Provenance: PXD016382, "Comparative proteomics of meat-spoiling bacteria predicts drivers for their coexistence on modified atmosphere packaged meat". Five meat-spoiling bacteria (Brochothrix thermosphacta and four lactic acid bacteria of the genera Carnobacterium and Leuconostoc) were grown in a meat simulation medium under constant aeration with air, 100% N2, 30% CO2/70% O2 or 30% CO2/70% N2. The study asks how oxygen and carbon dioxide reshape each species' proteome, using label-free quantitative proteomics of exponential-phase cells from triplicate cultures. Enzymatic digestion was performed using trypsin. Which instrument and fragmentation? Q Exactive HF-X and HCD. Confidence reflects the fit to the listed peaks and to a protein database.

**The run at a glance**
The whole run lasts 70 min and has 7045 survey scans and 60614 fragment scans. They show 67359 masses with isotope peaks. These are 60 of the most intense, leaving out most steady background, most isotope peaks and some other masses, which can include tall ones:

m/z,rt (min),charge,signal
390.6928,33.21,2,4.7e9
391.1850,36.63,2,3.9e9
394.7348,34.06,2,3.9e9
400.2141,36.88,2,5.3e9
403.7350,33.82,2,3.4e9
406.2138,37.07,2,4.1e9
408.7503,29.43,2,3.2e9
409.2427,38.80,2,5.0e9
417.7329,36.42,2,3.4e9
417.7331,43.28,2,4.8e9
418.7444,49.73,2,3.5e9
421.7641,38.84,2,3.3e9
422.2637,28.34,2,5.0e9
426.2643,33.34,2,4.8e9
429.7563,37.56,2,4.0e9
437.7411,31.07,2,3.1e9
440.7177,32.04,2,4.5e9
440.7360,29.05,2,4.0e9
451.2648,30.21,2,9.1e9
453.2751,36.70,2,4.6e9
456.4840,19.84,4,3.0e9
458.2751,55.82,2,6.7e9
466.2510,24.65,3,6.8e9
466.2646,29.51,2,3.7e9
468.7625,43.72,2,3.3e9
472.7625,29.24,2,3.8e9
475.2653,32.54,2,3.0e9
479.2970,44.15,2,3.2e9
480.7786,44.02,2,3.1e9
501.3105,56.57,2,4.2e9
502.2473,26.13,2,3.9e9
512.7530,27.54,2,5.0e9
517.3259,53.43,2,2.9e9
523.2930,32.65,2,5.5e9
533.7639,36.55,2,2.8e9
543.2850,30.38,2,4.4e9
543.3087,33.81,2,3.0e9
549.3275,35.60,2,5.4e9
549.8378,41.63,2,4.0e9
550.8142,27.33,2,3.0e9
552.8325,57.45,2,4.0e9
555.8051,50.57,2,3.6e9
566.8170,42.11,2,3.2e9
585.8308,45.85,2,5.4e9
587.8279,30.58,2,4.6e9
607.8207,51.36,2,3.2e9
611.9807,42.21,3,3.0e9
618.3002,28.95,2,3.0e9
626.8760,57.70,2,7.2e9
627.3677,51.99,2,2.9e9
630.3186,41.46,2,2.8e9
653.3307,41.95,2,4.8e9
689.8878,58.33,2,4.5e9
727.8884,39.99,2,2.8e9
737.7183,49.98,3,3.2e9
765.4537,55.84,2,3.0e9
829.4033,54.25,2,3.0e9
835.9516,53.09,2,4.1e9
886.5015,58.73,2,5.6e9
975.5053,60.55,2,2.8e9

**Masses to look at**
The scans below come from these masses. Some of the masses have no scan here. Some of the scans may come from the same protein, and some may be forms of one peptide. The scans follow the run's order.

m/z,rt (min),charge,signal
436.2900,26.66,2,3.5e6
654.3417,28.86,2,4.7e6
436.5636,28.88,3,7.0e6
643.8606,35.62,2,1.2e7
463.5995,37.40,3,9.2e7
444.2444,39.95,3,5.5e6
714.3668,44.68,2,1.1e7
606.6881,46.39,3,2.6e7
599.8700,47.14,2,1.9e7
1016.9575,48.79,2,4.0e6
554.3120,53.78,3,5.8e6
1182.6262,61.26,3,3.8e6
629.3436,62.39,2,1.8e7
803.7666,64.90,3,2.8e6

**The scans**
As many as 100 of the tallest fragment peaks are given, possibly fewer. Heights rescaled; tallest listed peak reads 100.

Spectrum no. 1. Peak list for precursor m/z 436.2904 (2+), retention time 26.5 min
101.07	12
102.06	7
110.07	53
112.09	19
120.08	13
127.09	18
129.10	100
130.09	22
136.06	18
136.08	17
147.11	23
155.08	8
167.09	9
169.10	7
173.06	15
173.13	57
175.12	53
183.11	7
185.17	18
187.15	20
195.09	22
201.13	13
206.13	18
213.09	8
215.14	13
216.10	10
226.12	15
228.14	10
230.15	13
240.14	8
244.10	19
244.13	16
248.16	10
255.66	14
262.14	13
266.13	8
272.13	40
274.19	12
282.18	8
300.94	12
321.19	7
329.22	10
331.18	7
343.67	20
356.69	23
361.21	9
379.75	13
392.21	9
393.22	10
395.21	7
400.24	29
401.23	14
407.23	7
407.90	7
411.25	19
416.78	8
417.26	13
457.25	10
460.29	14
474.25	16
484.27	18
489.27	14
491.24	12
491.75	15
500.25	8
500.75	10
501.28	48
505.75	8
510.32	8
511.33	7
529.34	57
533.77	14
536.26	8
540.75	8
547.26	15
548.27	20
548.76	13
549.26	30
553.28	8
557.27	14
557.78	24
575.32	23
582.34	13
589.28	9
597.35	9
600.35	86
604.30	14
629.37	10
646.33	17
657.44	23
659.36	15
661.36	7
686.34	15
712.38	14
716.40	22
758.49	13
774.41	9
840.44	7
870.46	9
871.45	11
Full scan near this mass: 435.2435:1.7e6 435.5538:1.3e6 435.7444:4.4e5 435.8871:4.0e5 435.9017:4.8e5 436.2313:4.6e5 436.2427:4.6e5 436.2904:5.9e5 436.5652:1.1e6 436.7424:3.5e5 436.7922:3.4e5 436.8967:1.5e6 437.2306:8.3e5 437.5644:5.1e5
Peak assignments:
m/z 147.11: y1 +K
m/z 248.16: y2 +T
m/z 529.34: y5 +PAI
m/z 657.44: y6 +K
m/z 329.22: y6++
m/z 758.49: y7 +T
m/z 379.75: y7++
m/z 215.14: b2 +LT
m/z 511.33: b5 +KPA
m/z 129.10: y1-H2O
m/z 130.09: y1-NH3
m/z 230.15: y2-H2O
m/z 187.15: a2
Proposed peptide: LTKPAITK (0.85); or something unlisted (0.15)
Apparently also in the isolation window: SIGHANTDVHVR (3+, m/z 435.90): y1 175.12, b2 201.13, y2 274.19, b4 395.21, y3 411.25, y4 510.32, y7 840.44

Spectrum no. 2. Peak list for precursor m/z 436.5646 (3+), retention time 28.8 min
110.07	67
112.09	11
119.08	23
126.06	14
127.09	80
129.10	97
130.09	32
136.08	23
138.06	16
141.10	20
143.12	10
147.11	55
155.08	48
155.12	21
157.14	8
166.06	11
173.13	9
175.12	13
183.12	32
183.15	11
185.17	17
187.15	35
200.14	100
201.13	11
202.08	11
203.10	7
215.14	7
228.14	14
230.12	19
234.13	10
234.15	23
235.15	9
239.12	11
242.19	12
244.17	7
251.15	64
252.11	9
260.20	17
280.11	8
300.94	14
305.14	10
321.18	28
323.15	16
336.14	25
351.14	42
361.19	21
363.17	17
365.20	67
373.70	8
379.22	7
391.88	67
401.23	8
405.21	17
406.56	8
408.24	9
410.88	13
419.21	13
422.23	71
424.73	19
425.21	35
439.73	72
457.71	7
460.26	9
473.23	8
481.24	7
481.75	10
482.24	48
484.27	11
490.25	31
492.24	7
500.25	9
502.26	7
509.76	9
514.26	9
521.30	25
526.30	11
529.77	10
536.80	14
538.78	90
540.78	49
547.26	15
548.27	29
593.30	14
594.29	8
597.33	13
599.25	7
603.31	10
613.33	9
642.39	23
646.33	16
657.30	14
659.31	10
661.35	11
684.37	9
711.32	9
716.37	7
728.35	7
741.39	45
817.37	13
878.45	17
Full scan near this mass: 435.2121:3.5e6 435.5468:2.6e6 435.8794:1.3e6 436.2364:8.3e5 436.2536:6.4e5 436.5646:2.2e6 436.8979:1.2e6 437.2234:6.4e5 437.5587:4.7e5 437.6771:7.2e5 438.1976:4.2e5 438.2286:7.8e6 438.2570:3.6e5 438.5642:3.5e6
Peak assignments:
m/z 147.11: y1 +K
m/z 234.15: y2 +S
m/z 321.18: y3 +S
m/z 422.23: y4 +T
m/z 521.30: y5 +V
m/z 684.37: y6 +Y
m/z 741.39: y7 +G
m/z 878.45: y8 +H
m/z 439.73: y8++
m/z 490.25: y9++ +T
m/z 540.78: y10++ +T
m/z 597.33: y11++ +L
m/z 228.14: b2 +NL
m/z 129.10: y1-H2O
m/z 130.09: y1-NH3
m/z 405.21: y4-NH3
m/z 203.10: y4-NH3++
m/z 481.24: y9-H2O++
m/z 200.14: a2
m/z 110.07: H immonium
m/z 136.08: Y immonium
m/z 235.15: y2 iso1
Proposed peptide: NLTTHGYVTSSK (0.99)

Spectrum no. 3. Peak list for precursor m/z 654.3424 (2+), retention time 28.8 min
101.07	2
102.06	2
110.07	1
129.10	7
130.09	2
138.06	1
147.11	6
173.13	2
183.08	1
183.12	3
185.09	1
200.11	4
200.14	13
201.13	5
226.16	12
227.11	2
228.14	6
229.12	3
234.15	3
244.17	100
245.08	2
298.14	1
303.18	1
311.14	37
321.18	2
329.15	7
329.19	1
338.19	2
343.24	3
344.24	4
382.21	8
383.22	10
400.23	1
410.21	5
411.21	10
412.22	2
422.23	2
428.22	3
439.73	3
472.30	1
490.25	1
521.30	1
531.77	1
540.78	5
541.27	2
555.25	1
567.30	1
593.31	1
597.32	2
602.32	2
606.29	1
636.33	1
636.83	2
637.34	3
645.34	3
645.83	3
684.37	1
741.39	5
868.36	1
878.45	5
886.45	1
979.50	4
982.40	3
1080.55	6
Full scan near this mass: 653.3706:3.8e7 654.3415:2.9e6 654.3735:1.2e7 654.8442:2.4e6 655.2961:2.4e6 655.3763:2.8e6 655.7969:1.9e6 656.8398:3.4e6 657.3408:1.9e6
The same neutral mass as scan 2, at another charge and at about the same time. Shared peaks include scan 2's y5, y6, y7, y8, y8++, y9++, y10++ and y11++.
Peak assignments:
m/z 147.11: y1 +K
m/z 234.15: y2 +S
m/z 321.18: y3 +S
m/z 422.23: y4 +T
m/z 521.30: y5 +V
m/z 684.37: y6 +Y
m/z 741.39: y7 +G
m/z 878.45: y8 +H
m/z 439.73: y8++
m/z 979.50: y9 +T
m/z 490.25: y9++
m/z 1080.55: y10 +T
m/z 540.78: y10++
m/z 597.32: y11++ +L
m/z 228.14: b2 +NL
m/z 329.19: b3 +T
m/z 567.30: b5 +TH
m/z 886.45: b8 +GYV
m/z 129.10: y1-H2O
m/z 130.09: y1-NH3
m/z 531.77: y10-H2O++
m/z 412.22: b4-H2O
m/z 200.14: a2
m/z 645.34: precursor-H2O++
m/z 645.83: precursor-NH3++
m/z 110.07: H immonium
Proposed peptide: NLTTHGYVTSSK (0.99)

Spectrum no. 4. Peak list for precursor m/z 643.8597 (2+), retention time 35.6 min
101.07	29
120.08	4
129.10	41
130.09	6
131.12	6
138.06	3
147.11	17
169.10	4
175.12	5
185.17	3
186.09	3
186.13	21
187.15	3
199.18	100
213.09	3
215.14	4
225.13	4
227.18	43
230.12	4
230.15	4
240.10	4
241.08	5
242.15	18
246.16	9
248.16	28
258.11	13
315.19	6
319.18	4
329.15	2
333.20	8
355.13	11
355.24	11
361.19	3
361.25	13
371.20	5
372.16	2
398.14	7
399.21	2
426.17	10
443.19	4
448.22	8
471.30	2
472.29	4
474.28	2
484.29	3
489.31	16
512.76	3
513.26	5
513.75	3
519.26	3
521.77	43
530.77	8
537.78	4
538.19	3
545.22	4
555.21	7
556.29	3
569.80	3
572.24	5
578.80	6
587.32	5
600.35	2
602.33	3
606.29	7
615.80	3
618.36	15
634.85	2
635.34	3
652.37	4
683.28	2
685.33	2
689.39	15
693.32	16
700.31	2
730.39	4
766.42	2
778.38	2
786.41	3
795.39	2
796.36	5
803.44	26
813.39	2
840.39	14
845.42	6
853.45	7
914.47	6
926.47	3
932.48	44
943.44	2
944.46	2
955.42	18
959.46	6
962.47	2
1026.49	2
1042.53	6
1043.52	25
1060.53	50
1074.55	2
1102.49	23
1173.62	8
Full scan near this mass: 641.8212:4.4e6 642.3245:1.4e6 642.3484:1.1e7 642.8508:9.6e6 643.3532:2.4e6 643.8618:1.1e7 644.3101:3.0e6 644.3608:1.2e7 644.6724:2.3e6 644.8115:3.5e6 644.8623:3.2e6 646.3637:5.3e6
Peak assignments:
m/z 147.11: y1 +K
m/z 248.16: y2 +T
m/z 361.25: y3 +I
m/z 489.31: y4 +Q
m/z 618.36: y5 +E
m/z 689.39: y6 +A
m/z 803.44: y7 +N
m/z 932.48: y8 +E
m/z 1060.53: y9 +Q
m/z 530.77: y9++
m/z 1173.62: y10 +L
m/z 587.32: y10++
m/z 227.18: b2 +IL
m/z 355.24: b3 +Q
m/z 484.29: b4 +E
m/z 926.47: b8
m/z 129.10: y1-H2O
m/z 130.09: y1-NH3
m/z 230.15: y2-H2O
m/z 471.30: y4-H2O
m/z 600.35: y5-H2O
m/z 786.41: y7-NH3
m/z 914.47: y8-H2O
m/z 1042.53: y9-H2O
m/z 1043.52: y9-NH3
m/z 521.77: y9-H2O++
m/z 578.80: y10-NH3++
m/z 199.18: a2
m/z 186.09: internal NA
m/z 187.15: internal IT-CO
m/z 215.14: internal IT
m/z 230.12: internal QE-CO
m/z 240.10: internal QE-H2O
m/z 242.15: internal LQ
m/z 258.11: internal QE
m/z 329.15: internal AEQ
m/z 371.20: internal LQE
m/z 372.16: internal QEN
m/z 443.19: internal QENA
m/z 101.07: Q immonium
Proposed peptide: ILQENAEQITK (0.99)

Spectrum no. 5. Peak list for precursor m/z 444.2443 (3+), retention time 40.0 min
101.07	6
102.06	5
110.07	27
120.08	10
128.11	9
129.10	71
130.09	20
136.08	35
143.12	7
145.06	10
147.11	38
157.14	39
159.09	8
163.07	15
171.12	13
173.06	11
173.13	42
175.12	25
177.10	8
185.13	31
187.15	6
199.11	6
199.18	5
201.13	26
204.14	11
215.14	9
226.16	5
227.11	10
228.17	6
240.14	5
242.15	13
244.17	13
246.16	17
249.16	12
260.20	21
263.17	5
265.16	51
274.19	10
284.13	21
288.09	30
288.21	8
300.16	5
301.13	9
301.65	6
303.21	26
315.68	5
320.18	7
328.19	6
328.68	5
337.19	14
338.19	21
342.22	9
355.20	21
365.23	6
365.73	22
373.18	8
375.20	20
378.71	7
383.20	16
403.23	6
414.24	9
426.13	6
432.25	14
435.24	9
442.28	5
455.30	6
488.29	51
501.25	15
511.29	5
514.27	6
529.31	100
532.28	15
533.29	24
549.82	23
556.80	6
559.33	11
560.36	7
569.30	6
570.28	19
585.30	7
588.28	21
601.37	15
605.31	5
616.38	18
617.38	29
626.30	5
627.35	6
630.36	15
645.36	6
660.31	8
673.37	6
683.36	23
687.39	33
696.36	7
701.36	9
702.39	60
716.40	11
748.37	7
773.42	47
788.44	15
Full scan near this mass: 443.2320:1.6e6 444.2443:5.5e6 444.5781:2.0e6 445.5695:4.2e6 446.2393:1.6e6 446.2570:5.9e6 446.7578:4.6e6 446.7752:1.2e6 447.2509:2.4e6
Peak assignments:
m/z 147.11: y1 +K
m/z 303.21: y3 +GV
m/z 432.25: y4 +E
m/z 529.31: y5 +P
m/z 265.16: y5++
m/z 630.36: y6 +T
m/z 315.68: y6++
m/z 201.13: b2 +SI
m/z 338.19: b3 +H
m/z 501.25: b4 +Y
m/z 588.28: b5 +S
m/z 701.36: b6 +L
m/z 129.10: y1-H2O
m/z 130.09: y1-NH3
m/z 228.17: y2-H2O
m/z 414.24: y4-H2O
m/z 511.29: y5-H2O
m/z 556.80: y10-H2O++
m/z 320.18: b3-H2O
m/z 570.28: b5-H2O
m/z 683.36: b6-H2O
m/z 173.13: a2
m/z 284.13: internal PEG
m/z 383.20: internal PEGV
m/z 102.06: E immonium
m/z 110.07: H immonium
m/z 136.08: Y immonium
Proposed peptide: SIHYSLTPEGVK (0.99)

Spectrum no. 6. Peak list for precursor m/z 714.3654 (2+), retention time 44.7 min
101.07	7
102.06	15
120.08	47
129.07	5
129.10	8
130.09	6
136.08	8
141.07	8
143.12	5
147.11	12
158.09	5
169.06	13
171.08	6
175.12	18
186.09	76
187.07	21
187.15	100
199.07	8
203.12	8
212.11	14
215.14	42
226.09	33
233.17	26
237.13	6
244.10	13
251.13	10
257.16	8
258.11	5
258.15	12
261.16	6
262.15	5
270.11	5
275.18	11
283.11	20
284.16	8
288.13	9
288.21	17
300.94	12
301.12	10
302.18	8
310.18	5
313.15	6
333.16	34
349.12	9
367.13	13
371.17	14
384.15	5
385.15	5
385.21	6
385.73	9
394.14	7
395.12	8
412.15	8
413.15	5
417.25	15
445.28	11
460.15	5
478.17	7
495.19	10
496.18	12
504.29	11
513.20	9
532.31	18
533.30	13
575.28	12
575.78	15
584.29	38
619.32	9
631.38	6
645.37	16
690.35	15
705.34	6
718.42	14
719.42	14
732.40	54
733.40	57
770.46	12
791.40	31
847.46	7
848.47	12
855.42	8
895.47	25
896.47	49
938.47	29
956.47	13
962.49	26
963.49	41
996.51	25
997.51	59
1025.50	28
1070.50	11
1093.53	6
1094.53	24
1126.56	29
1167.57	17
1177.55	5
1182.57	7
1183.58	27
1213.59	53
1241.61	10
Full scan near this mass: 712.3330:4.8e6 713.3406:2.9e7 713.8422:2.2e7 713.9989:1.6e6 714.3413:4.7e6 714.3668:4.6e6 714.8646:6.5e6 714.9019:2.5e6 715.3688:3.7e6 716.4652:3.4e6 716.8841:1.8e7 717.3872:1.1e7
Peak assignments:
m/z 175.12: y1 +R
m/z 262.15: y2 +S
m/z 504.29: y4 +EI
m/z 619.32: y5 +D
m/z 690.35: y6 +A
m/z 791.40: y7 +T
m/z 938.47: y8 +F
m/z 1025.50: y9 +S
m/z 1126.56: y10 +T
m/z 1213.59: y11 +S
m/z 215.14: b2 +TL
m/z 302.18: b3 +S
m/z 158.09: y1-NH3
m/z 284.16: b3-H2O
m/z 385.21: b4-H2O
m/z 187.15: a2
m/z 102.06: E immonium
m/z 120.08: F immonium
Proposed peptide: TLSTSFTADEISR (0.99)

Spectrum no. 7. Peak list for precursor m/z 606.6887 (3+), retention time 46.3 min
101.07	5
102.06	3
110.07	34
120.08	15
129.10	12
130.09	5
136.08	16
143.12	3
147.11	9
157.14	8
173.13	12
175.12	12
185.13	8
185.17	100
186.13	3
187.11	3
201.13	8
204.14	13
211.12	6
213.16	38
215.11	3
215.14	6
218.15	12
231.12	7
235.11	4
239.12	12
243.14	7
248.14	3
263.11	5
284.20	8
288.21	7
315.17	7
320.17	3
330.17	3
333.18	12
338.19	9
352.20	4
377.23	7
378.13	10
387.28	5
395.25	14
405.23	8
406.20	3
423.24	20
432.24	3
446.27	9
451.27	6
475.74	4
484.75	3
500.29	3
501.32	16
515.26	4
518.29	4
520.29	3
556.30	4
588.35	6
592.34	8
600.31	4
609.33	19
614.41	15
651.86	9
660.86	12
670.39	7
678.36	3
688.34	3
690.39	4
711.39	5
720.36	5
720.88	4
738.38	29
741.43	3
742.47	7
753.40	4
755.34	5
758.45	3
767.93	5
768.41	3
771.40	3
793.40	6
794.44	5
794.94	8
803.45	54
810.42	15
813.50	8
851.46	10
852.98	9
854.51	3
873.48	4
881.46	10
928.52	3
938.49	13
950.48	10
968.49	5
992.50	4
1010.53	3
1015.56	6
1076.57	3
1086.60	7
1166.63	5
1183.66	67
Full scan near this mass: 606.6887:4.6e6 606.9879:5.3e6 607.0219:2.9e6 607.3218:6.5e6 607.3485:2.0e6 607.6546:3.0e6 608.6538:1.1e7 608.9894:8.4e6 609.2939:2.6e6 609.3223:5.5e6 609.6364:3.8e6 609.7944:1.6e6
Peak assignments:
m/z 175.12: y1 +R
m/z 288.21: y2 +I
m/z 387.28: y3 +V
m/z 501.32: y4 +N
m/z 614.41: y5 +L
m/z 742.47: y6 +Q
m/z 813.50: y7 +A
m/z 928.52: y8 +D
m/z 1015.56: y9 +S
m/z 1086.60: y10 +A
m/z 1183.66: y11 +P
m/z 592.34: y11++
m/z 660.86: y12++ +H
m/z 711.39: y13++ +T
m/z 767.93: y14++ +L
m/z 803.45: y15++ +A
m/z 852.98: y16++ +V
m/z 213.16: b2 +LV
m/z 284.20: b3 +A
m/z 1166.63: y11-NH3
m/z 651.86: y12-H2O++
m/z 794.44: y15-H2O++
m/z 794.94: y15-NH3++
m/z 185.17: a2
m/z 157.14: internal AL-CO
m/z 185.13: internal AL
m/z 211.12: internal TH-CO
m/z 215.14: internal LT
m/z 239.12: internal TH
m/z 352.20: internal LTH
m/z 423.24: internal ALTH
m/z 101.07: Q immonium
m/z 110.07: H immonium
Proposed peptide: LVALTHPASDAQLNVIR (0.99)
Apparently also in the isolation window: LSHISTGGGASLEYLEGK (3+, m/z 606.99): y1 147.11, b2 201.13, y2 204.14, y3 333.18, b3 338.19, y4 446.27, b4 451.27, y5 609.33, y6 738.38, b8 753.40, b9 810.42, y7 851.46, b10 881.46, y8 938.49, b11 968.49

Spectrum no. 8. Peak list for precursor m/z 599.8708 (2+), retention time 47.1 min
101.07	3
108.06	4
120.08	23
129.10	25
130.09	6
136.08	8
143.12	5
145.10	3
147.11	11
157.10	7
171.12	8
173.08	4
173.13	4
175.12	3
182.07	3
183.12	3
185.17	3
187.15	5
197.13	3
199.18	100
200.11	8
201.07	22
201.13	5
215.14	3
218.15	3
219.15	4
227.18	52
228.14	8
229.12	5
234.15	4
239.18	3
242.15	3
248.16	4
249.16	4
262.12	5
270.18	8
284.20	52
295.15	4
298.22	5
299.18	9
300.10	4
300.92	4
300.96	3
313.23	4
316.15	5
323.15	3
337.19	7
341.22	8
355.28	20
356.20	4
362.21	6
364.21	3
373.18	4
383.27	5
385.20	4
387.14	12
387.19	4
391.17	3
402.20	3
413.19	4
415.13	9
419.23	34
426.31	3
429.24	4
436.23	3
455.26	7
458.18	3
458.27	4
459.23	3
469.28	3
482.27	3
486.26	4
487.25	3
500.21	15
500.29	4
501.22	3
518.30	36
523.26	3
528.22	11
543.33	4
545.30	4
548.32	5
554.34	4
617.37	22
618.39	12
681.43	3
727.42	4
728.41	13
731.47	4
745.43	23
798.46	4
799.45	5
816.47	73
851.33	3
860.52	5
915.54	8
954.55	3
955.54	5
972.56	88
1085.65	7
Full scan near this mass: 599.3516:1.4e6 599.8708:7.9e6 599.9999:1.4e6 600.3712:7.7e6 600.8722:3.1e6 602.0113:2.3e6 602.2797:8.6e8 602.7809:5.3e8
Peak assignments:
m/z 147.11: y1 +K
m/z 248.16: y2 +T
m/z 362.21: y3 +N
m/z 419.23: y4 +G
m/z 518.30: y5 +V
m/z 617.37: y6 +V
m/z 745.43: y7 +Q
m/z 816.47: y8 +A
m/z 915.54: y9 +V
m/z 972.56: y10 +G
m/z 1085.65: y11 +L
m/z 543.33: y11++
m/z 227.18: b2 +LL
m/z 284.20: b3 +G
m/z 383.27: b4 +V
m/z 681.43: b7 +AQV
m/z 129.10: y1-H2O
m/z 130.09: y1-NH3
m/z 402.20: y4-NH3
m/z 500.29: y5-H2O
m/z 727.42: y7-H2O
m/z 728.41: y7-NH3
m/z 364.21: y7-H2O++
m/z 798.46: y8-H2O
m/z 799.45: y8-NH3
m/z 954.55: y10-H2O
m/z 955.54: y10-NH3
m/z 199.18: a2
m/z 355.28: a4
m/z 143.12: internal LG-CO
m/z 157.10: internal GV
m/z 171.12: internal LG
m/z 200.11: internal AQ
m/z 228.14: internal QV
m/z 270.18: internal LGV
m/z 299.18: internal VAQ
m/z 341.22: internal LGVA
m/z 356.20: internal GVAQ
m/z 101.07: Q immonium
Proposed peptide: LLGVAQVVGNTK (0.99)

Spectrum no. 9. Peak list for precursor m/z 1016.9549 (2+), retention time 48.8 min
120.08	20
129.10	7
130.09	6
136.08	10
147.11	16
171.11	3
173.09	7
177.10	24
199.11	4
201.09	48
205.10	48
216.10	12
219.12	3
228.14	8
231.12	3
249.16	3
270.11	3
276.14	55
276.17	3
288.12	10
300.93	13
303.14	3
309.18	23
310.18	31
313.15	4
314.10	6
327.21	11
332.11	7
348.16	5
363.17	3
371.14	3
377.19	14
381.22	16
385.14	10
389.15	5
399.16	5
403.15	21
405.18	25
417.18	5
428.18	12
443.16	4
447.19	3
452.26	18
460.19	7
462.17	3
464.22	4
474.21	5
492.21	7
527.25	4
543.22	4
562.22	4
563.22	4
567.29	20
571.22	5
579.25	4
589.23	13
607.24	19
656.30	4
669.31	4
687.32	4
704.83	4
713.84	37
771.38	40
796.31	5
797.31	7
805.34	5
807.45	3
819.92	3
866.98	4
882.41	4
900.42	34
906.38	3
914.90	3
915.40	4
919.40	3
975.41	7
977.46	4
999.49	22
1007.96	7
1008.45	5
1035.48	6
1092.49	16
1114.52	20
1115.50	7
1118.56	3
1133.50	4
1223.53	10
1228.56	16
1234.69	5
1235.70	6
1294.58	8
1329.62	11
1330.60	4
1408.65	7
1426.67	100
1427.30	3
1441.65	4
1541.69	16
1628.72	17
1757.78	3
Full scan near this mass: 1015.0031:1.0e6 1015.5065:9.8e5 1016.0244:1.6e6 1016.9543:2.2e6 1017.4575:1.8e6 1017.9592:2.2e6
Peak assignments:
m/z 147.11: y1 +K
m/z 310.18: y2 +Y
m/z 381.22: y3 +A
m/z 452.26: y4 +A
m/z 567.29: y5 +D
m/z 771.38: y7 +GF
m/z 900.42: y8 +E
m/z 999.49: y9 +V
m/z 1114.52: y10 +D
m/z 1228.56: y11 +N
m/z 1329.62: y12 +T
m/z 1426.67: y13 +P
m/z 713.84: y13++
m/z 1541.69: y14 +D
m/z 1628.72: y15 +S
m/z 1757.78: y16 +E
m/z 914.90: y17++ +A
m/z 205.10: b2 +GF
m/z 276.14: b3 +A
m/z 405.18: b4 +E
m/z 492.21: b5 +S
m/z 607.24: b6 +D
m/z 805.34: b8 +PT
m/z 919.40: b9 +N
m/z 1133.50: b11 +DV
m/z 129.10: y1-H2O
m/z 130.09: y1-NH3
m/z 882.41: y8-H2O
m/z 1408.65: y13-H2O
m/z 704.83: y13-H2O++
m/z 474.21: b5-H2O
m/z 589.23: b6-H2O
m/z 177.10: a2
m/z 377.19: a4
m/z 464.22: a5
m/z 579.25: a6
m/z 1007.96: precursor-H2O++
m/z 1008.45: precursor-NH3++
m/z 171.11: internal PT-CO
m/z 173.09: internal AE-CO
m/z 199.11: internal PT
m/z 201.09: internal AE
m/z 216.10: internal TN
m/z 219.12: internal FA
m/z 270.11: internal AES-H2O
m/z 288.12: internal AES
m/z 313.15: internal PTN
m/z 314.10: internal ESD-H2O
m/z 332.11: internal ESD
m/z 348.16: internal FAE
m/z 403.15: internal AESD
m/z 428.18: internal DPTN
m/z 527.25: internal PTNDV
m/z 656.30: internal PTNDVE
m/z 120.08: F immonium
m/z 136.08: Y immonium
m/z 915.40: y17++ iso1
Proposed peptide: GFAESDPTNDVEGFDAAYK (0.99)

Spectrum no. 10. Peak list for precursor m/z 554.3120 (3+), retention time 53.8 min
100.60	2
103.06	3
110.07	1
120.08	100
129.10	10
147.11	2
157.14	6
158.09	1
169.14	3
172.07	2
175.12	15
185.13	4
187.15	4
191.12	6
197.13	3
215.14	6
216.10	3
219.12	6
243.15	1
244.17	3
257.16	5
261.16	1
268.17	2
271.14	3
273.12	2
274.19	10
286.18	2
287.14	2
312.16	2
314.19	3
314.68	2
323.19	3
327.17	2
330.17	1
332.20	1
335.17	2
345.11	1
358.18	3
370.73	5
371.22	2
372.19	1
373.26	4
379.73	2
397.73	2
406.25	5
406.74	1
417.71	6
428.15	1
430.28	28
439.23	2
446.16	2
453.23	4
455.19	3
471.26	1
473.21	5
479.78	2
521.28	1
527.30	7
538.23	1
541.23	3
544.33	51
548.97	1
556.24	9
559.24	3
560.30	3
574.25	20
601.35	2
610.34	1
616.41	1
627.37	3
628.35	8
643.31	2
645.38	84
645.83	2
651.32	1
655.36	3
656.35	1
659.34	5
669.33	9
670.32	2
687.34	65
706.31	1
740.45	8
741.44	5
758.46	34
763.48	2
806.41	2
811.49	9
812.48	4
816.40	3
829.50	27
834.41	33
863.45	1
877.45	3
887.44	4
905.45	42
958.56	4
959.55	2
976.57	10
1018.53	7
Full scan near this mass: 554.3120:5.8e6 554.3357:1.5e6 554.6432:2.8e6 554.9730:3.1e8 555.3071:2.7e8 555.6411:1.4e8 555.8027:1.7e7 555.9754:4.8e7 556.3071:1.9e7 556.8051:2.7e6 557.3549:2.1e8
Peak assignments: none made
Proposed peptide: no reliable match

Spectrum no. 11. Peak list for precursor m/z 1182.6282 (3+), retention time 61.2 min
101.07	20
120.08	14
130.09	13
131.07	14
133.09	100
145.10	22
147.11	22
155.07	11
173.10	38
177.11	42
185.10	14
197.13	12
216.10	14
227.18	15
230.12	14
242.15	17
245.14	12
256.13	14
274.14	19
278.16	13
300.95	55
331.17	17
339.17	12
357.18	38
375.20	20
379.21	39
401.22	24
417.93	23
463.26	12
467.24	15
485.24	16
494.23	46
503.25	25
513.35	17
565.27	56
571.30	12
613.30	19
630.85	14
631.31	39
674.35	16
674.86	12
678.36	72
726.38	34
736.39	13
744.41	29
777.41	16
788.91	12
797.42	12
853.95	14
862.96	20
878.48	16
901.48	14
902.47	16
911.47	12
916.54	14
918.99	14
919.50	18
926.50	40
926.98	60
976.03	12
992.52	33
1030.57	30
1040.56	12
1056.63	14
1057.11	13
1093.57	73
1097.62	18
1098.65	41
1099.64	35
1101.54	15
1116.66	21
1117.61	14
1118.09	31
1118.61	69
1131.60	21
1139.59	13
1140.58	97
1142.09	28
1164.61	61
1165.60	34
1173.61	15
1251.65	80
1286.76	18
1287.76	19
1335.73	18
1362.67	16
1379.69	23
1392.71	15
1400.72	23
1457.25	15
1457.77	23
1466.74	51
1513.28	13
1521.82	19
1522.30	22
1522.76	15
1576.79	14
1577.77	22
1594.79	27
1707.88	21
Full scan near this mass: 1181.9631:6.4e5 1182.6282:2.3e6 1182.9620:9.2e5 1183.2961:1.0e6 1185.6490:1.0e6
Peak assignments:
m/z 147.11: y1 +K
m/z 278.16: y2 +M
m/z 379.21: y3 +T
m/z 494.23: y4 +D
m/z 565.27: y5 +A
m/z 678.36: y6 +L
m/z 777.41: y7 +V
m/z 878.48: y8 +T
m/z 992.52: y9 +N
m/z 1093.57: y10 +T
m/z 1164.61: y11 +A
m/z 1251.65: y12 +S
m/z 1379.69: y13 +Q
m/z 1466.74: y14 +S
m/z 1594.79: y15 +Q
m/z 1707.88: y16 +L
m/z 1400.72: y26++
m/z 173.10: b2 +TA
m/z 274.14: b3 +T
m/z 503.25: b5 +TQ
m/z 631.31: b6 +Q
m/z 744.41: b7 +I
m/z 918.99: b17++
m/z 130.09: y1-NH3
m/z 331.17: y6-NH3++
m/z 1362.67: y13-NH3
m/z 1576.79: y15-H2O
m/z 1577.77: y15-NH3
m/z 788.91: y15-H2O++
m/z 902.47: y17-NH3++
m/z 256.13: b3-H2O
m/z 357.18: b4-H2O
m/z 485.24: b5-H2O
m/z 613.30: b6-H2O
m/z 726.38: b7-H2O
m/z 911.47: b9-H2O
m/z 1140.58: b11-H2O
m/z 853.95: b16-NH3++
m/z 1030.57: b19-H2O++
m/z 145.10: a2
m/z 216.10: internal QS
m/z 227.18: internal LL
m/z 230.12: internal TQ
m/z 242.15: internal QI
m/z 245.14: internal LM
m/z 101.07: Q immonium
m/z 919.50: b17++ iso1
Proposed peptide: TATTQQINATQAHLLMLLQSQSATNTVLADTMK at M+2 (0.90)

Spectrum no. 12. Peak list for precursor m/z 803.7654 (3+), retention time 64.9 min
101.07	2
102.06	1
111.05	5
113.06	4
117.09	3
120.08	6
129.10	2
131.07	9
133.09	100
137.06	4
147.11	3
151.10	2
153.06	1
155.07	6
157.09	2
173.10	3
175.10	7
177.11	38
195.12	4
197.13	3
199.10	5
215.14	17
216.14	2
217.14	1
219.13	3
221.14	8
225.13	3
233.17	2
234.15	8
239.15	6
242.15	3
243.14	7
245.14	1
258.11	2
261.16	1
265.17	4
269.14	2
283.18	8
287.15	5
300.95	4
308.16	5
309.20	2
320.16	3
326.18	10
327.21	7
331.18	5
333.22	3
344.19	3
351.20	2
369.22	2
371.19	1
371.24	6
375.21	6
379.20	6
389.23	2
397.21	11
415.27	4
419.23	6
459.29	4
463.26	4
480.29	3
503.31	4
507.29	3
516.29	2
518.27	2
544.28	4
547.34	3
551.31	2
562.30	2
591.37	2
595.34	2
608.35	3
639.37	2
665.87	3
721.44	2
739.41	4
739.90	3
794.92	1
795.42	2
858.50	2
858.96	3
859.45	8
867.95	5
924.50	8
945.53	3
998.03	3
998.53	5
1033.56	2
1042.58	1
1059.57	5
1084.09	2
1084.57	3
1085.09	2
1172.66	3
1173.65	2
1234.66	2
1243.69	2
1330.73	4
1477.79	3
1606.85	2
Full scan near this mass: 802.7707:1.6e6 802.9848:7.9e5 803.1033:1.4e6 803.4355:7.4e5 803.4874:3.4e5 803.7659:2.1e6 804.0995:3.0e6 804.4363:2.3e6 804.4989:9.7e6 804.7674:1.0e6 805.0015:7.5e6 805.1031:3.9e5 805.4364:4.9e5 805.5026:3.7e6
Peak assignments:
m/z 147.11: y1 +K
m/z 234.15: y2 +S
m/z 333.22: y3 +V
m/z 480.29: y4 +F
m/z 608.35: y5 +Q
m/z 721.44: y6 +I
m/z 858.50: y7 +H
m/z 945.53: y8 +S
m/z 1059.57: y9 +N
m/z 1172.66: y10 +L
m/z 1243.69: y11 +A
m/z 1330.73: y12 +S
m/z 665.87: y12++
m/z 1477.79: y13 +F
m/z 739.41: y13++
m/z 1606.85: y14 +E
m/z 867.95: y15++ +Q
m/z 924.50: y16++ +L
m/z 998.03: y17++ +F
m/z 1033.56: y18++ +A
m/z 1084.09: y19++ +T
m/z 243.14: b2 +EL
m/z 344.19: b3 +T
m/z 562.30: b5 +AF
m/z 129.10: y1-H2O
m/z 463.26: y4-NH3
m/z 794.92: y14-H2O++
m/z 795.42: y14-NH3++
m/z 858.96: y15-H2O++
m/z 859.45: y15-NH3++
m/z 225.13: b2-H2O
m/z 326.18: b3-H2O
m/z 397.21: b4-H2O
m/z 544.28: b5-H2O
m/z 102.06: a1
m/z 215.14: a2
m/z 320.16: internal TAF
m/z 371.19: internal LQE
m/z 375.21: internal QFV
m/z 389.23: internal FLQ
m/z 419.23: internal FSAL
m/z 518.27: internal FLQE
m/z 101.07: Q immonium
m/z 120.08: F immonium
m/z 998.53: y17++ iso1
Proposed peptide: ELTAFLQEFSALNSHIQFVSK (0.99)

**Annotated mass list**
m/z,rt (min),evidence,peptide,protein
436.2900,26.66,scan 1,LTKPAITK,Transcriptional repressor AdcR for Zn(2+)-responsive expression (A0ABM9V894)
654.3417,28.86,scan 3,NLTTHGYVTSSK,Transcriptional repressor AdcR for Zn(2+)-responsive expression (A0ABM9V894)
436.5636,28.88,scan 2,NLTTHGYVTSSK,Transcriptional repressor AdcR for Zn(2+)-responsive expression (A0ABM9V894)
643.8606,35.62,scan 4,ILQENAEQITK,Homoserine dehydrogenase (A0ABM9V1V5)
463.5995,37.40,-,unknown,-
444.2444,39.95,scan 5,SIHYSLTPEGVK,Transcriptional repressor AdcR for Zn(2+)-responsive expression (A0ABM9V894)
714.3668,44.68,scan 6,TLSTSFTADEISR,Homoserine dehydrogenase (A0ABM9V1V5)
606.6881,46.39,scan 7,LVALTHPASDAQLNVIR,Homoserine dehydrogenase (A0ABM9V1V5)
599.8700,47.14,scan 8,LLGVAQVVGNTK,Homoserine dehydrogenase (A0ABM9V1V5)
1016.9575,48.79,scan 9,GFAESDPTNDVEGFDAAYK,Homoserine dehydrogenase (A0ABM9V1V5)
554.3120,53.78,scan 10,unknown,-
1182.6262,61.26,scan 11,TATTQQINATQAHLLMLLQSQSATNTVLADTMK at M+2,-
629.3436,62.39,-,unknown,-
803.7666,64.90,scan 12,ELTAFLQEFSALNSHIQFVSK,a variant or close relative of FAD-dependent oxidoreductase (A0A9Q3SUZ9)

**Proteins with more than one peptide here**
- Scans 1, 2, 3 and 5: 3 peptides of Transcriptional repressor AdcR for Zn(2+)-responsive expression (C122C_1711, A0ABM9V894). These scans cover residues 60-67, 71-82 and 89-100 of its 146 residues.
- Scans 4, 6, 7, 8 and 9: 5 peptides of Homoserine dehydrogenase (C122C_0618, A0ABM9V1V5). These scans cover residues 20-30, 140-152, 186-204, 247-258 and 393-409 of its 428 residues.